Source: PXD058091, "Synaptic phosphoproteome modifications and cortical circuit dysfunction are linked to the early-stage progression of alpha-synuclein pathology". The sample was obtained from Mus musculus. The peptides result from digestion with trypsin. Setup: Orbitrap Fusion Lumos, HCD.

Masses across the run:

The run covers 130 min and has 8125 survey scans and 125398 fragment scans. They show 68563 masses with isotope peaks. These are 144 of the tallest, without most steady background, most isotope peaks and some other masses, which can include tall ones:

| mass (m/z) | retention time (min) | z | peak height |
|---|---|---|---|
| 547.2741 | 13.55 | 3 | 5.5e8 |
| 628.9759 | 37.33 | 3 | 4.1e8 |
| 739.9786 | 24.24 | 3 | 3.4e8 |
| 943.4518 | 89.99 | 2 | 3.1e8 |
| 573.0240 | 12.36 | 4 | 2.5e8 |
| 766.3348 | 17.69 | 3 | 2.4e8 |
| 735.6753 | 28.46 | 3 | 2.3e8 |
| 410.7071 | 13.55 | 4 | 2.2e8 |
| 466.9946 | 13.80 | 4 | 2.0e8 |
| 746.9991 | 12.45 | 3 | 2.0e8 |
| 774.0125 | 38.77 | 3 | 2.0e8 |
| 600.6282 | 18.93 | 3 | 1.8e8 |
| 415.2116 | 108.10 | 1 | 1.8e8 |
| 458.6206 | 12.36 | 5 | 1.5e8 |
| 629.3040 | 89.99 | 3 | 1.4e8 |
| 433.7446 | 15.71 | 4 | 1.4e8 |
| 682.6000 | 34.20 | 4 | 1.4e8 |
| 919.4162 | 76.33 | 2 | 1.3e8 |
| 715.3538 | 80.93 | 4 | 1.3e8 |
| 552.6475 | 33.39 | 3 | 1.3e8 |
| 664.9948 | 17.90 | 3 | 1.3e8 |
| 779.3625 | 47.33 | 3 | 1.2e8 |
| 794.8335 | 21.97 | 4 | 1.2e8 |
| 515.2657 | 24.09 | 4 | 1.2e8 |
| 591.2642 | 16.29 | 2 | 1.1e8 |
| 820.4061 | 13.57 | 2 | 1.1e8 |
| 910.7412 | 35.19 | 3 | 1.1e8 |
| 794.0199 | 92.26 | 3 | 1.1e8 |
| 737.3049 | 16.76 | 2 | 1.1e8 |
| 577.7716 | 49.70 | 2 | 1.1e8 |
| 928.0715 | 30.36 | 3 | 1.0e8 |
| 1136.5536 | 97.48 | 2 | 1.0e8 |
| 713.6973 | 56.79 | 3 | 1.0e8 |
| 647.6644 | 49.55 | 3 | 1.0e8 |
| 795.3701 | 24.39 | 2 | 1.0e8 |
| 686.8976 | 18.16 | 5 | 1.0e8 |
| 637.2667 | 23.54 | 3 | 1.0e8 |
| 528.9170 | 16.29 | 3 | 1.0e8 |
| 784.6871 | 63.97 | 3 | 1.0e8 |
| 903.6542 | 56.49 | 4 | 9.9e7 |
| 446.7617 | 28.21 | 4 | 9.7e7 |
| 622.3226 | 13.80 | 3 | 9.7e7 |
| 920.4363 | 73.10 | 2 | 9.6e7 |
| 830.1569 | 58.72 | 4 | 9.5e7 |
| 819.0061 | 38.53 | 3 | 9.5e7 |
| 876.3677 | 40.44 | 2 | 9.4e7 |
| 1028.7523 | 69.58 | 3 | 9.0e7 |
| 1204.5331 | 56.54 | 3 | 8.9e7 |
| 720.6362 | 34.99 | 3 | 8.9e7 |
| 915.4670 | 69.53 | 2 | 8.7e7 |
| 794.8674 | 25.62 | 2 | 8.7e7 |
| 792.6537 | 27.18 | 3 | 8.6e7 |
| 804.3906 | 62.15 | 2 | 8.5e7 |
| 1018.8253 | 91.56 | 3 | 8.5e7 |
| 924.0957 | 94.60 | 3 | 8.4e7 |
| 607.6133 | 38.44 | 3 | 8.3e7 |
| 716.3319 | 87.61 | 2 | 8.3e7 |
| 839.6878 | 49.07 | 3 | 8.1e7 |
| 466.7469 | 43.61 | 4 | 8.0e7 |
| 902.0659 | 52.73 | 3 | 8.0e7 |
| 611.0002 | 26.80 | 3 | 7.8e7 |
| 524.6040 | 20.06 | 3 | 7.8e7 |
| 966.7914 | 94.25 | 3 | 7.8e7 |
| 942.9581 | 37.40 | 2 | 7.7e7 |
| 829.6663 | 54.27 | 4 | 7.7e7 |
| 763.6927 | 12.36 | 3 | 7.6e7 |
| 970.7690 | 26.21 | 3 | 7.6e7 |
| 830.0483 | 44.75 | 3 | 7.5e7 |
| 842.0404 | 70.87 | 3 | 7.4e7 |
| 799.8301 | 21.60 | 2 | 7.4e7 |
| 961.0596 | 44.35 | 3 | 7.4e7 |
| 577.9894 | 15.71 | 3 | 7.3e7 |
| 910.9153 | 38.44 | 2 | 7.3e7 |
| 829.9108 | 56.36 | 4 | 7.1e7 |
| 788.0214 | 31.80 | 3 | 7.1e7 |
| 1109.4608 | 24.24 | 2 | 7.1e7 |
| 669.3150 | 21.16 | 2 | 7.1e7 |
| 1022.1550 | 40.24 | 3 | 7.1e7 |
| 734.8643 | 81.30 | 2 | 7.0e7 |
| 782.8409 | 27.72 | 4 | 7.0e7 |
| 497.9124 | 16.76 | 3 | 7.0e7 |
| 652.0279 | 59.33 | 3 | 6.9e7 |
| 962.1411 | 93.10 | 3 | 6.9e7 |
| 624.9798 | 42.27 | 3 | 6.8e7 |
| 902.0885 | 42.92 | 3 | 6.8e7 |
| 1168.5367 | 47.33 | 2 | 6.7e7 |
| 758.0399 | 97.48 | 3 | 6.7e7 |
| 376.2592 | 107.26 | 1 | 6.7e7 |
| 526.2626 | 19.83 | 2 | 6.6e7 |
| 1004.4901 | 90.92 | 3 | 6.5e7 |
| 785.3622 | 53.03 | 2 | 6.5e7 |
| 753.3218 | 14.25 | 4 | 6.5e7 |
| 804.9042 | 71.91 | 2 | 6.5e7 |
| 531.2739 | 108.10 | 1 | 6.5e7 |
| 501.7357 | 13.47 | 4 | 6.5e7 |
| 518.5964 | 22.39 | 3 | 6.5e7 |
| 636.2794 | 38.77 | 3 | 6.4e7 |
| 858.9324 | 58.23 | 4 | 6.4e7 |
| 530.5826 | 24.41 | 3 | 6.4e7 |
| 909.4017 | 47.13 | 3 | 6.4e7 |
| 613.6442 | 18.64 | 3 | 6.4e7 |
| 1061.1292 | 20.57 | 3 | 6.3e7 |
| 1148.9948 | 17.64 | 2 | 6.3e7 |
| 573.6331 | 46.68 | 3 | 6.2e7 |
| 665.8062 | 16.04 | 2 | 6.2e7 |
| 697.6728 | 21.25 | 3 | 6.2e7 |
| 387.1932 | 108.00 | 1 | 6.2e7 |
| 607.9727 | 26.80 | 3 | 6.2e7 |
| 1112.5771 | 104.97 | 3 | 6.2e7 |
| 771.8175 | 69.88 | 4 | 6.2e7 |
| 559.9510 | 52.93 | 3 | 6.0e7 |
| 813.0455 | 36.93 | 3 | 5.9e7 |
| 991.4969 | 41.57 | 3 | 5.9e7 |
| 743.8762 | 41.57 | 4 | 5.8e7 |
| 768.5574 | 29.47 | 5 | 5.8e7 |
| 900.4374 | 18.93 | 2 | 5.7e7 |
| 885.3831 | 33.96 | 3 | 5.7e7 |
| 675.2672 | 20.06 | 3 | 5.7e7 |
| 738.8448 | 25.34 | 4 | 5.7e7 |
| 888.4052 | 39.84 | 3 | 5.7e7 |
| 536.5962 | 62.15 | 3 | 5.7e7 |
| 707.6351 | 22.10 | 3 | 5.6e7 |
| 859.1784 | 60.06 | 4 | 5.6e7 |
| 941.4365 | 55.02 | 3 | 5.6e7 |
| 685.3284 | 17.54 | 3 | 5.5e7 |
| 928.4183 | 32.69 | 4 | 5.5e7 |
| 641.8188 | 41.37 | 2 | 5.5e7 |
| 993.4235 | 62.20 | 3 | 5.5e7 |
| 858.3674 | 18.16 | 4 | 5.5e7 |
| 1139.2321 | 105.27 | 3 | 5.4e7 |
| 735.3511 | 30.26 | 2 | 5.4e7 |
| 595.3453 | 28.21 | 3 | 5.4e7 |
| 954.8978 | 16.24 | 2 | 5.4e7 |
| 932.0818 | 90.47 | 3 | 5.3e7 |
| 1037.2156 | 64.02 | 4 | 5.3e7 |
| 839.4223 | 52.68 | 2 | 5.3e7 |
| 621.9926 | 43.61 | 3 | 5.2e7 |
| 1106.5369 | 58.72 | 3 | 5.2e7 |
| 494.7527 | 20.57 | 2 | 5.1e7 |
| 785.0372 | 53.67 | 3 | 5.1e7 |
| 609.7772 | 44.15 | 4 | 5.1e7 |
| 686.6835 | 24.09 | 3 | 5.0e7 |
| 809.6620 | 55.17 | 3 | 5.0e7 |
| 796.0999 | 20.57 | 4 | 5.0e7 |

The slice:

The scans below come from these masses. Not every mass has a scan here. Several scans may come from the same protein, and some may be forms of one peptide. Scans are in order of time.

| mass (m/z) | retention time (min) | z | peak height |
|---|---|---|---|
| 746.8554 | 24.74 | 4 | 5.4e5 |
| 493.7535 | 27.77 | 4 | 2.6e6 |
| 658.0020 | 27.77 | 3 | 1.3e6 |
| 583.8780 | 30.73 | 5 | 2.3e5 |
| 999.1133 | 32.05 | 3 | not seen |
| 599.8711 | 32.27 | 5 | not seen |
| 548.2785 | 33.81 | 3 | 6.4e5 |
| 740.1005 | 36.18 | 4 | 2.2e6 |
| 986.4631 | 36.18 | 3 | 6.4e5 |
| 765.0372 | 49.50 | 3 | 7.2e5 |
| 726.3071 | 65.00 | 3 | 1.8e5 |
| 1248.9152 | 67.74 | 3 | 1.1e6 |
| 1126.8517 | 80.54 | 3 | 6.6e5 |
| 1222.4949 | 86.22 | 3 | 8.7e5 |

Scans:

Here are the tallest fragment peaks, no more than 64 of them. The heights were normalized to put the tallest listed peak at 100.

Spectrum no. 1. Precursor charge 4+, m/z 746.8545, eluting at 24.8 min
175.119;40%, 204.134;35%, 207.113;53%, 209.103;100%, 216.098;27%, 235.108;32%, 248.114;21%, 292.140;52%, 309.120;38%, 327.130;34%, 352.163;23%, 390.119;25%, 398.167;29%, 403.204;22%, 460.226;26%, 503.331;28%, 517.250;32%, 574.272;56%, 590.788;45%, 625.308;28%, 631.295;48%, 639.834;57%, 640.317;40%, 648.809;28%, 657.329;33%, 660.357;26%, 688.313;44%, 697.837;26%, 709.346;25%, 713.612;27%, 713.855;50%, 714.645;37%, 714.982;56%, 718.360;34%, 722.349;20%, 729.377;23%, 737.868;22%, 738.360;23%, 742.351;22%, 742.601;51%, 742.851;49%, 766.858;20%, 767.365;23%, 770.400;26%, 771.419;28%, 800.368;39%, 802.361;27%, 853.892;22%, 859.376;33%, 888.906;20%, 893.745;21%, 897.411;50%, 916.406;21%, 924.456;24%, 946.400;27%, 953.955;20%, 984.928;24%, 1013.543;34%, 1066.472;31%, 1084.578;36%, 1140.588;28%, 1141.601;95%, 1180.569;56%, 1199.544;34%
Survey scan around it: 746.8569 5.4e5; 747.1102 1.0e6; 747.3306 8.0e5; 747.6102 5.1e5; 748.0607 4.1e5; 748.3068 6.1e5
Hits: {"QSQAQSKPTT(+79.97)PEKAELPNGDHAQSGLGK": "long shot", "QSQAQS(+79.97)KPTTPEKAELPNGDHAQSGLGK": "long shot", "QSQAQSKPT(+79.97)TPEKAELPNGDHAQSGLGK": "long shot"}
The site of the modification is ambiguous.
Source protein: Brefeldin A-inhibited guanine nucleotide-exchange protein 2 (Arfgef2, A2A5R2), if the peptide is right
Fragment assignments for the leading candidate:
y2+: 204.134
b2+: 216.098
b3-NH3+: 327.130
b4-NH3+: 398.167
y12++: 590.788
y15-H2O++: 738.360
p-H2O++++: 742.351
p-NH3++++: 742.601
p-NH3++++ iso1: 742.851
y18++: 924.456
y12+: 1180.569

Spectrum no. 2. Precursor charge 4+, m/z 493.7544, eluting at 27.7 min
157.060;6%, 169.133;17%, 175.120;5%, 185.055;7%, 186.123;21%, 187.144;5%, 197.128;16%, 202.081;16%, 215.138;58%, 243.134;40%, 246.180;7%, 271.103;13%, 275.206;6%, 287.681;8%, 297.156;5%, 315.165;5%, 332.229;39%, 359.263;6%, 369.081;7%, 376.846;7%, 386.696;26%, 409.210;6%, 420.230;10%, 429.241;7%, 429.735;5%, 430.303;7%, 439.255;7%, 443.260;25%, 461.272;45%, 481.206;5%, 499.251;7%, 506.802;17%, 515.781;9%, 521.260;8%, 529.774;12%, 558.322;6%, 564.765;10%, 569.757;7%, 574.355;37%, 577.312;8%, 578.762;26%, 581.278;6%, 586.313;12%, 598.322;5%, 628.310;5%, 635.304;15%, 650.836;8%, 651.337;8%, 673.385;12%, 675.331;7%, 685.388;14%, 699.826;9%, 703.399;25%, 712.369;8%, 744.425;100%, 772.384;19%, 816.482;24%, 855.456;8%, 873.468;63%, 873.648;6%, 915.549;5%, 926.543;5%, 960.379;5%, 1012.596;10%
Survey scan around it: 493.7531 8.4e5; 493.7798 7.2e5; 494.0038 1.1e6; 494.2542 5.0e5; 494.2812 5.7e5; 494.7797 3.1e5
Hits: {"SNS(+79.97)PQKHTPVLELEGKK": "very likely"}
Source protein: Adenylyl cyclase-associated protein 2 (Cap2, Q9CYT6)
Fragment assignments:
int(PV-CO): 169.133
b2-NH3+: 185.055
int(GK): 186.123
int(PV): 197.128
b2+: 202.081
b3-H3PO4+: 271.103
y2+: 275.206
y5++: 287.681
int(EGK-H2O): 297.156
int(EGK): 315.165
y3+: 332.229
b3+: 369.081
int(PVLE): 439.255
y4-H2O+: 443.260
y4+: 461.272
y9++: 506.802
b10-H3PO4++: 529.774
b10-H2O++: 569.757
y5+: 574.355
b10++: 578.762
b11-H3PO4++: 586.313
b11++: 635.304
b12-H3PO4++: 650.836
b12-H3PO4++ iso1: 651.337
y6-H2O+: 685.388
b12++: 699.826
y6+: 703.399
y7+: 816.482
y8+: 915.549
b8+: 960.379
y9+: 1012.596
Apparently also in the isolation window: IEANEALVK/2 at m/z 493.78, with b2+ 243.134, y2+ 246.180, y3+ 359.263, y4+ 430.303, y6+ 673.385, y7+ 744.425, y8+ 873.468

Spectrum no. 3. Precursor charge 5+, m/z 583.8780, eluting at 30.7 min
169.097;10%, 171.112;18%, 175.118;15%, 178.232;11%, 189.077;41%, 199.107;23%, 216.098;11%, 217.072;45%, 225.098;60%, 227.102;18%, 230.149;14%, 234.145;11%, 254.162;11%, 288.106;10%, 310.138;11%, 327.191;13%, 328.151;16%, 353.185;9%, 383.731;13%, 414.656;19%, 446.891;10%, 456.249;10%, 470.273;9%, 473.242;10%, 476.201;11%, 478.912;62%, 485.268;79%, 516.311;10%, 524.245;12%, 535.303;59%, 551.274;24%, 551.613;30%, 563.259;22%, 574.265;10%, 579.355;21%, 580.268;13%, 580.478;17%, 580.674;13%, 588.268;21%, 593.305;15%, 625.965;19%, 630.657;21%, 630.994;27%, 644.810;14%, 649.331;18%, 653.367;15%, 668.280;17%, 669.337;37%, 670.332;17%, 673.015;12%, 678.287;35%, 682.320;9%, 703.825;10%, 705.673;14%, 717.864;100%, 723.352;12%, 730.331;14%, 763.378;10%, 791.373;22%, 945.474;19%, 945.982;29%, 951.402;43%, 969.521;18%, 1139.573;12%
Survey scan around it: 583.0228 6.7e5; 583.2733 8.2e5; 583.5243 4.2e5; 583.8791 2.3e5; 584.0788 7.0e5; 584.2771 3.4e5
Hits: {"SHS(+79.97)PTHTPTPETKPPTEDELHQQIK": "likely", "SHSPTHT(+79.97)PTPETKPPTEDELHQQIK": "long shot", "SHSPT(+79.97)HTPTPETKPPTEDELHQQIK": "long shot"}
The site of the modification is ambiguous.
Source protein: Regulator of G-protein signaling 7 (Rgs7, O54829)
Fragment assignments for the leading candidate:
b2+: 225.098
int(TPE-H2O): 310.138
y5++: 327.191
int(TPE): 328.151
y6++: 383.731
b7++: 414.656
y12+++: 478.912
y4+: 516.311
p-H2O^5: 580.268
p-NH3^5: 580.478
p-NH3^5 iso1: 580.674
y16+++: 630.657
y16+++ iso1: 630.994
y5+: 653.367
y11++: 669.337
y12++: 717.864
b7-H3PO4+: 730.331
y16++: 945.474
y16++ iso1: 945.982
y9+: 1139.573

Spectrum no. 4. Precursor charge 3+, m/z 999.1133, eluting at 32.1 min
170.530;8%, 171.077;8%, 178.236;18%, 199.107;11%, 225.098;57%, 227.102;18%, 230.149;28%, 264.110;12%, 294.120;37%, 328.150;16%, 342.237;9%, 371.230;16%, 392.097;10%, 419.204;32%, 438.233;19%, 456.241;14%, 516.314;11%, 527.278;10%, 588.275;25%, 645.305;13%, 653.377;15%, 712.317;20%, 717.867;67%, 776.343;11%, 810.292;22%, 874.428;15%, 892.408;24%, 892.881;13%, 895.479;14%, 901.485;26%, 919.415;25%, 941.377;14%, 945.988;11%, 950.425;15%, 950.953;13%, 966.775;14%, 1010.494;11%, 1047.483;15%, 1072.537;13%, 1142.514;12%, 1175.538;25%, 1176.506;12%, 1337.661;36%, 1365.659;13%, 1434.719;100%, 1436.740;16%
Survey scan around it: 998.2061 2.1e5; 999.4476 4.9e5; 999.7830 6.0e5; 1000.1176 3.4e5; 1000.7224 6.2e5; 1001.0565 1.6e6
Hits: {"SHS(+79.97)PTHT(+79.97)PTPETKPPTEDELHQQIK": "toss-up", "SHS(+79.97)PTHTPT(+79.97)PETKPPTEDELHQQIK": "long shot", "SHS(+79.97)PT(+79.97)HTPTPETKPPTEDELHQQIK": "long shot"}
The site of the modification is ambiguous.
Source protein: Regulator of G-protein signaling 7 (Rgs7, O54829)
Fragment assignments for the leading candidate:
b2+: 225.098
b3-H3PO4+: 294.120
int(TPE): 328.150
y3-NH3+: 371.230
b3+: 392.097
y4+: 516.314
y5+: 653.377
y12++: 717.867
b7-H3PO4+: 810.292
y11+: 1337.661
y12+: 1434.719

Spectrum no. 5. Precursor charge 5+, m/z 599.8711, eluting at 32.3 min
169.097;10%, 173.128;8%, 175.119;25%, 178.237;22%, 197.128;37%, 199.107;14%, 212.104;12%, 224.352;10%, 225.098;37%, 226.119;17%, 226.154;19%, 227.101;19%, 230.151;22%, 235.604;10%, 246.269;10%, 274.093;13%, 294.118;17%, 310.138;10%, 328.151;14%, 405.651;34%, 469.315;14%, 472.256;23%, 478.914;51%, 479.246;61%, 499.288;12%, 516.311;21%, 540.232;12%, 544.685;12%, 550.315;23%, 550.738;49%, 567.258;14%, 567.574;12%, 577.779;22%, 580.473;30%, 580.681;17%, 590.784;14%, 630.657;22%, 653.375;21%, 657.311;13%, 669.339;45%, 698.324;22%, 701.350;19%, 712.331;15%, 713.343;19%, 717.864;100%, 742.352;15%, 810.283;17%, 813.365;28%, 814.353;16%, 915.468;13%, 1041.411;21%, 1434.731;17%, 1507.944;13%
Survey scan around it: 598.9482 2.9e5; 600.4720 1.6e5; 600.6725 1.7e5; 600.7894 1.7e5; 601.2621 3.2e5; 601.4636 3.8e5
Hits: {"SHS(+79.97)PTHT(+79.97)PTPETKPPTEDELHQQIK": "toss-up", "SHS(+79.97)PT(+79.97)HTPTPETKPPTEDELHQQIK": "long shot", "SHS(+79.97)PTHTPT(+79.97)PETKPPTEDELHQQIK": "long shot"}
The site of the modification is ambiguous.
Source protein: Regulator of G-protein signaling 7 (Rgs7, O54829)
Fragment assignments for the leading candidate:
b2+: 225.098
b3-H3PO4+: 294.118
int(TPE-H2O): 310.138
int(TPE): 328.151
b7-H3PO4++: 405.651
y12+++: 478.914
y12+++ iso1: 479.246
y4-NH3+: 499.288
y4+: 516.311
int(PPTED): 540.232
b9-H2O++: 544.685
y16+++: 630.657
y5+: 653.375
y11++: 669.339
y12++: 717.864
b7-H3PO4+: 810.283
y12+: 1434.731

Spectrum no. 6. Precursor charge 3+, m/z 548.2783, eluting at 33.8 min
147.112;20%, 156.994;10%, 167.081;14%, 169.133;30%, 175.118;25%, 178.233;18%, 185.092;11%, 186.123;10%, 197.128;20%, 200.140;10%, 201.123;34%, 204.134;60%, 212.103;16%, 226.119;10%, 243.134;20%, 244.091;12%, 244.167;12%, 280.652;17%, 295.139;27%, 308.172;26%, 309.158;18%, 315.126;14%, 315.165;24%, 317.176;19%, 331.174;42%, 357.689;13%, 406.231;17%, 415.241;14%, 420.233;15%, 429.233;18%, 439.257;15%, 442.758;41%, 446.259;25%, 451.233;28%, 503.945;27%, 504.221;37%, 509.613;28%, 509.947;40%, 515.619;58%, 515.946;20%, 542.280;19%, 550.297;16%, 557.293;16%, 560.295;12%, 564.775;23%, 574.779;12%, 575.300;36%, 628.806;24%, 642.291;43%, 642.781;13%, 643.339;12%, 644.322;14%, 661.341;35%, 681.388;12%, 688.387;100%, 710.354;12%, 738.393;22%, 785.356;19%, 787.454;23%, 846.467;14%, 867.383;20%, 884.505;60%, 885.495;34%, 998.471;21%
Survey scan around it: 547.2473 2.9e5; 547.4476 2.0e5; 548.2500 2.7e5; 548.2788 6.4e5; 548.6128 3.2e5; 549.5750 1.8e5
Hits: {"S(+79.97)PQKHTPVLELEGK": "near certain"}
Source protein: Adenylyl cyclase-associated protein 2 (Cap2, Q9CYT6)
Fragment assignments:
y1+: 147.112
b2-H3PO4+: 167.081
int(PV-CO): 169.133
y2-H2O+: 186.123
int(PV): 197.128
y2+: 204.134
int(PQ): 226.119
int(LE): 243.134
b5-H3PO4++: 280.652
b3-H3PO4+: 295.139
y3-H2O+: 315.165
b6-H3PO4++: 331.174
y4-NH3+: 429.233
int(PVLE): 439.257
y8++: 442.758
y4+: 446.259
p-H3PO4+++: 515.619
b10-H3PO4++: 550.297
y5-H2O+: 557.293
b5-H3PO4+: 560.295
y5+: 575.300
b6-H3PO4+: 661.341
y6+: 688.387
y7+: 787.454
y8+: 884.505

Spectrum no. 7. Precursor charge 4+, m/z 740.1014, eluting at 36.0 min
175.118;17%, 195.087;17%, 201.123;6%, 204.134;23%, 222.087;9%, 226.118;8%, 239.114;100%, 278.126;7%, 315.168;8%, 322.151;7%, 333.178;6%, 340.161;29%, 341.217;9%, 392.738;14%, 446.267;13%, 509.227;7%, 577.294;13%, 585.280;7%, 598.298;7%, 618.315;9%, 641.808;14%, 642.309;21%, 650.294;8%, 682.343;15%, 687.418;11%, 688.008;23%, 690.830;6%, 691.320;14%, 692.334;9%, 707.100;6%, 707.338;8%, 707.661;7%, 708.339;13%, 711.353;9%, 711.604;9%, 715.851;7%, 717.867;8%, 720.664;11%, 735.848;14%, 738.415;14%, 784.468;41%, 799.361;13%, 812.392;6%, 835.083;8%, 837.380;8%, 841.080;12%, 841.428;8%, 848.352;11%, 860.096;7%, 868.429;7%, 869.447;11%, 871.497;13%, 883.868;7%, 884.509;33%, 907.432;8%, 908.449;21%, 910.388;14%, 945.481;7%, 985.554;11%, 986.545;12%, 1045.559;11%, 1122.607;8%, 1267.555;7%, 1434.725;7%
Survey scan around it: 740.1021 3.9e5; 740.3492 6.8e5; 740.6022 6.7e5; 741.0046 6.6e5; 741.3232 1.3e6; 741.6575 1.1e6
Hits: {"THTPSPTS(+79.97)PKSNS(+79.97)PQKHTPVLELEGK": "long shot", "THTPS(+79.97)PTS(+79.97)PKSNSPQKHTPVLELEGK": "long shot", "THTPS(+79.97)PTSPKSNS(+79.97)PQKHTPVLELEGK": "long shot", "THTPSPTSPKS(+79.97)NS(+79.97)PQKHTPVLELEGK": "long shot"}
The site of the modification is ambiguous.
Source protein: Adenylyl cyclase-associated protein 2 (Cap2, Q9CYT6), if the peptide is right
Fragment assignments for the leading candidate:
y2+: 204.134
b2+: 239.114
y3-H2O+: 315.168
b3-H2O+: 322.151
y3+: 333.178
b3+: 340.161
y4+: 446.267
p-NH3++++: 735.848
y13++: 738.415
y8+: 884.509
y9+: 985.554
y10+: 1122.607

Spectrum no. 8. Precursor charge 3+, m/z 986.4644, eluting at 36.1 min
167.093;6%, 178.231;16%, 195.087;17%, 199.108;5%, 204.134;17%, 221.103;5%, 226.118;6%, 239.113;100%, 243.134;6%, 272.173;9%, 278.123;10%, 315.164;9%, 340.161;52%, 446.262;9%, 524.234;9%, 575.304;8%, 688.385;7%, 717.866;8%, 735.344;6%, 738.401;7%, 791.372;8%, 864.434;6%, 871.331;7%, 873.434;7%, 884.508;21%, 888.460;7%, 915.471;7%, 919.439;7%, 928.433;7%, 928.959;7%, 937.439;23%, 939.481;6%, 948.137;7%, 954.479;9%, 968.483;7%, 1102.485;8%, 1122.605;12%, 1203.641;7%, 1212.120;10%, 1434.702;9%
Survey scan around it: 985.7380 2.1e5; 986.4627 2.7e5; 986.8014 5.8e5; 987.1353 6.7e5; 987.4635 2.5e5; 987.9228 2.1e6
Hits: {"THTPS(+79.97)PTSPKSNS(+79.97)PQKHTPVLELEGK": "long shot", "THTPSPTS(+79.97)PKSNS(+79.97)PQKHTPVLELEGK": "long shot", "THTPS(+79.97)PTS(+79.97)PKSNSPQKHTPVLELEGK": "long shot", "THTPS(+79.97)PTSPKS(+79.97)NSPQKHTPVLELEGK": "long shot"}
The site of the modification is ambiguous.
Source protein: Adenylyl cyclase-associated protein 2 (Cap2, Q9CYT6), if the peptide is right
Fragment assignments for the leading candidate:
y3++: 167.093
int(TP): 199.108
y2+: 204.134
b2-H2O+: 221.103
int(PQ): 226.118
b2+: 239.113
int(LE): 243.134
y3-H2O+: 315.164
b3+: 340.161
y4+: 446.262
y5+: 575.304
y6+: 688.385
b8-H3PO4+: 791.372
b8-H2O+: 871.331
y8+: 884.508
y10+: 1122.605

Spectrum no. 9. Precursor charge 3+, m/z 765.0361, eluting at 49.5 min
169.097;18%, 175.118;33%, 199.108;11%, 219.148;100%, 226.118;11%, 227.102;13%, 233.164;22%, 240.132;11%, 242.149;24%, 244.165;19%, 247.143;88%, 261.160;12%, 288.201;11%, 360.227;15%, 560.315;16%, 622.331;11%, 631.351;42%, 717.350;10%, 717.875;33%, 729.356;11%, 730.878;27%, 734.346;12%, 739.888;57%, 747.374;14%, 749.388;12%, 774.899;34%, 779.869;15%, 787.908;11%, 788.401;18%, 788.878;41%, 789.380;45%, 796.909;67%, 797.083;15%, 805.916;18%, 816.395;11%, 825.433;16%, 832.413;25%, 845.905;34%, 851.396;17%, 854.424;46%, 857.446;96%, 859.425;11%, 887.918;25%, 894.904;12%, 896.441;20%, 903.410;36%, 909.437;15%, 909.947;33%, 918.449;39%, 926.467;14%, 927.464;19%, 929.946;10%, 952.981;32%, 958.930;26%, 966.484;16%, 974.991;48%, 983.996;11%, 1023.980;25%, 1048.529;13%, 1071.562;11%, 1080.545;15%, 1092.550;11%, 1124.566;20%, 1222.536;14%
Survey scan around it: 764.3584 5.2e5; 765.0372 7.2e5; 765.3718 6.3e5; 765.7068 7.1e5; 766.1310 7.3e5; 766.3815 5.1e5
Hits: {"VFLQDNPTRPTS(+79.97)PEAGNTLR": "very likely"}
Source protein: Anaphase-promoting complex subunit 2 (Anapc2, Q8BZQ7)
Fragment assignments:
y1+: 175.118
int(PT): 199.108
a2+: 219.148
int(PE): 227.102
int(FL-CO): 233.164
int(LQ): 242.149
b2+: 247.143
int(FL): 261.160
y2+: 288.201
b3+: 360.227
y5+: 560.315
y6+: 631.351
b6+: 717.350
y14-H3PO4++: 739.888
y14-H2O++: 779.869
y14++: 788.878
y14++ iso1: 789.380
y15-H3PO4++: 796.909
y15++: 845.905
y16-H3PO4++: 854.424
y8+: 857.446
y16-NH3++: 894.904
y16++: 903.410
y17-H3PO4++: 918.449
y9-H3PO4+: 926.467
y17-NH3++: 958.930
y18-H3PO4++: 974.991
y18++: 1023.980
y19-H3PO4++: 1048.529
b9+: 1071.562
y11-H3PO4+: 1124.566
y11+: 1222.536

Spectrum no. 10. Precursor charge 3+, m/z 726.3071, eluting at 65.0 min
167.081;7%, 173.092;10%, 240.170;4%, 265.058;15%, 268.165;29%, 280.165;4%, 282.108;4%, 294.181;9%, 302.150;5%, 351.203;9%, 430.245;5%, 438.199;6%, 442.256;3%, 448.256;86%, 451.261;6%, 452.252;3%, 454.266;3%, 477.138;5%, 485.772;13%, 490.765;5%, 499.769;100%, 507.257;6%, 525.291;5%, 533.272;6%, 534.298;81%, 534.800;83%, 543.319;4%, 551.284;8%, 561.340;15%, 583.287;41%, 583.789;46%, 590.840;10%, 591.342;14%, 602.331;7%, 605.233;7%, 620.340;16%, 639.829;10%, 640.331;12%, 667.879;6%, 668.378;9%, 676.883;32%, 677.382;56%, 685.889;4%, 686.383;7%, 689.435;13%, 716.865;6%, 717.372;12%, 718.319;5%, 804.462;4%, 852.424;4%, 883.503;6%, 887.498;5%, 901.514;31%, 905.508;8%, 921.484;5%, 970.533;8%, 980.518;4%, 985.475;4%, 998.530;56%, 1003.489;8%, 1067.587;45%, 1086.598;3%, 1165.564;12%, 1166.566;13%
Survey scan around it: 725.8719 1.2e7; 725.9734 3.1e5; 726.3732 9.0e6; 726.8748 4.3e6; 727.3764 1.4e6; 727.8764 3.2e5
Hits: {"M(+15.99)DPC(+57.02)GS(+79.97)PGPDPSGIPPSSGLR": "toss-up", "M(+15.99)DPC(+57.02)GS(+79.97)PGPPDSGIPPSSGLR": "long shot"}
These differ by one swap of neighbours.
Fragment assignments for the leading candidate:
int(GIP): 268.165
y9++: 442.256
int(PSGIP): 452.252
y10++: 485.772
y11-H2O++: 525.291
y11++: 534.298
y11++ iso1: 534.800
y13++: 640.331
y15++: 717.372
y9+: 883.503
y10+: 970.533
y11+: 1067.587

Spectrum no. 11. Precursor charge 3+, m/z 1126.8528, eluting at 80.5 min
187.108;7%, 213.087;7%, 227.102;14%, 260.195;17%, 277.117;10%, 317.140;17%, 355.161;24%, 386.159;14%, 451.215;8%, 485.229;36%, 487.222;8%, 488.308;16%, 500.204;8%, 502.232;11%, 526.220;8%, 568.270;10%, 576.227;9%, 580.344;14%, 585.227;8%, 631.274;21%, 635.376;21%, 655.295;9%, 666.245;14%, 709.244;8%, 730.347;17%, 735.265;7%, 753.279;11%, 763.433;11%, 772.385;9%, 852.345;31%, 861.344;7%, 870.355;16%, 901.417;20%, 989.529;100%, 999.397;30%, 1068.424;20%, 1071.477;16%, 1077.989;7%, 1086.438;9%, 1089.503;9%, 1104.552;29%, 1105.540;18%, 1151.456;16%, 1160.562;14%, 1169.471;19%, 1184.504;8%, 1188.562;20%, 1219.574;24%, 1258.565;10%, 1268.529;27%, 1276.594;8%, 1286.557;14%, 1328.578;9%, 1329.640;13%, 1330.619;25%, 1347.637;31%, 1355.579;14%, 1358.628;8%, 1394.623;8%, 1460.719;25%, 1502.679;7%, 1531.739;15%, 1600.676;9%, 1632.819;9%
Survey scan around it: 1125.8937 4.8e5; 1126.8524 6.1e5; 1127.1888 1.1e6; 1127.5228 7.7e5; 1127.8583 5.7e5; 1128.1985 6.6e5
Hits: {"RC(+57.02)S(+79.97)VTSVESTVSSGTQTAIQDDPEQFEVIK": "near certain"}
Source protein: Brefeldin A-inhibited guanine nucleotide-exchange protein 2 (Arfgef2, A2A5R2)
Fragment assignments:
int(SV): 187.108
int(DP): 213.087
int(PE): 227.102
y2+: 260.195
int(FE): 277.117
b2+: 317.140
int(PEQ): 355.161
b3-H3PO4+: 386.159
b8-H3PO4++: 451.215
b4-H3PO4+: 485.229
y4+: 488.308
b8++: 500.204
int(PEQF): 502.232
b10-H2O++: 585.227
int(PEQFE): 631.274
y5+: 635.376
b5-H2O+: 666.245
b6-H2O+: 753.279
y6+: 763.433
b7-H3PO4+: 772.385
b7-H2O+: 852.345
b7+: 870.355
b8-H3PO4+: 901.417
y8+: 989.529
b8+: 999.397
b9-H2O+: 1068.424
b20-H2O++: 1071.477
b9+: 1086.438
b10-H3PO4+: 1089.503
y9+: 1104.552
b10-H2O+: 1169.471
b11-H3PO4+: 1188.562
y10+: 1219.574
b11-H2O+: 1268.529
b11+: 1286.557
y11-H2O+: 1329.640
y11-NH3+: 1330.619
y11+: 1347.637
b12-H2O+: 1355.579
y12+: 1460.719
y13+: 1531.739
b15-H2O+: 1600.676
y14+: 1632.819

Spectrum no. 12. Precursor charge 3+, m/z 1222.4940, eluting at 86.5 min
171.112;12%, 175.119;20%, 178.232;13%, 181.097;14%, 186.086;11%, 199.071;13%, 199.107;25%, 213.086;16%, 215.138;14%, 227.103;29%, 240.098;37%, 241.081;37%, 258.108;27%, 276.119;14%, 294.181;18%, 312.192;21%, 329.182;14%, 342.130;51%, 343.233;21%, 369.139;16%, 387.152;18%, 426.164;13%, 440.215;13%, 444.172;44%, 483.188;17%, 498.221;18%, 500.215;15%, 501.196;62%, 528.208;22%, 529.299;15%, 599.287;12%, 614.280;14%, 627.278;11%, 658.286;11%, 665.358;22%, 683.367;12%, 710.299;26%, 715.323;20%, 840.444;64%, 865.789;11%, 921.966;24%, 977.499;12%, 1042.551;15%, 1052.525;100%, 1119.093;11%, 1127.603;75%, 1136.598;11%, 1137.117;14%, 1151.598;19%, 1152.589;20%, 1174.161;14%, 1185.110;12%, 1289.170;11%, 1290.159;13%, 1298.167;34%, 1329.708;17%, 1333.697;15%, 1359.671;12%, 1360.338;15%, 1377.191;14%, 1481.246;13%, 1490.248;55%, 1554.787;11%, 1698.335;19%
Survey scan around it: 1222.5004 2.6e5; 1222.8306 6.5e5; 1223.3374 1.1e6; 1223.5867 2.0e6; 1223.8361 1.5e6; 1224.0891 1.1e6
Hits: {"TDPAC(+57.02)LET(+79.97)GQDSEDDSGEPEDWVPDPVDADPVK": "long shot", "TDPAC(+57.02)LETGQDS(+79.97)EDDSGEPEDWVPDPVDADPVK": "long shot", "TDPAC(+57.02)LETGQDSEDDS(+79.97)GEPEDWVPDPVDADPVK": "long shot", "T(+79.97)DPAC(+57.02)LETGQDSEDDSGEPEDWVPDPVDADPVK": "long shot"}
The site of the modification is ambiguous.
Source protein: Anaphase-promoting complex subunit 2 (Anapc2, Q8BZQ7), if the peptide is right
Fragment assignments for the leading candidate:
b2-H2O+: 199.071
y3+: 343.233
y5+: 529.299
b6+: 658.286
y8+: 840.444
y10+: 1052.525
y11+: 1151.598

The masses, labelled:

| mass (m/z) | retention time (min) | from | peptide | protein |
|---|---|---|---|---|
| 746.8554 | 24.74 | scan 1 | QSQAQSKPTT(+79.97)PEKAELPNGDHAQSGLGK (only a guess) | Arfgef2, if the peptide is right |
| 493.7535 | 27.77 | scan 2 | SNS(+79.97)PQKHTPVLELEGKK | Cap2 |
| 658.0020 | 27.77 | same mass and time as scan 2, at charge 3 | SNS(+79.97)PQKHTPVLELEGKK | Cap2 |
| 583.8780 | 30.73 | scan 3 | SHS(+79.97)PTHTPTPETKPPTEDELHQQIK (site uncertain) | Rgs7 |
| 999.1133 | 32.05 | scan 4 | SHS(+79.97)PTHT(+79.97)PTPETKPPTEDELHQQIK (site uncertain) | Rgs7 |
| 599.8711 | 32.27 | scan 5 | SHS(+79.97)PTHT(+79.97)PTPETKPPTEDELHQQIK (site uncertain) | Rgs7 |
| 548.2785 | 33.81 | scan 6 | S(+79.97)PQKHTPVLELEGK | Cap2 |
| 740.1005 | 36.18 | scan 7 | THTPSPTS(+79.97)PKSNS(+79.97)PQKHTPVLELEGK (only a guess) | Cap2, if the peptide is right |
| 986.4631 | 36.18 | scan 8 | THTPS(+79.97)PTSPKSNS(+79.97)PQKHTPVLELEGK (only a guess) | Cap2, if the peptide is right |
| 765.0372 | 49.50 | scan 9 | VFLQDNPTRPTS(+79.97)PEAGNTLR | Anapc2 |
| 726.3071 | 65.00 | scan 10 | M(+15.99)DPC(+57.02)GS(+79.97)PGPDPSGIPPSSGLR (only a guess) | - |
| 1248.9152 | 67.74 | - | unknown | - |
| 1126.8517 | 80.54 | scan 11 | RC(+57.02)S(+79.97)VTSVESTVSSGTQTAIQDDPEQFEVIK | Arfgef2 |
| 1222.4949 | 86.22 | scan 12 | TDPAC(+57.02)LET(+79.97)GQDSEDDSGEPEDWVPDPVDADPVK (only a guess) | Anapc2, if the peptide is right |

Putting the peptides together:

- Scans 2 and 6: 2 peptides of Adenylyl cyclase-associated protein 2 (Cap2, Q9CYT6). These scans cover residues 314-330 of its 476 residues. Scans 7 and 8 may belong here too.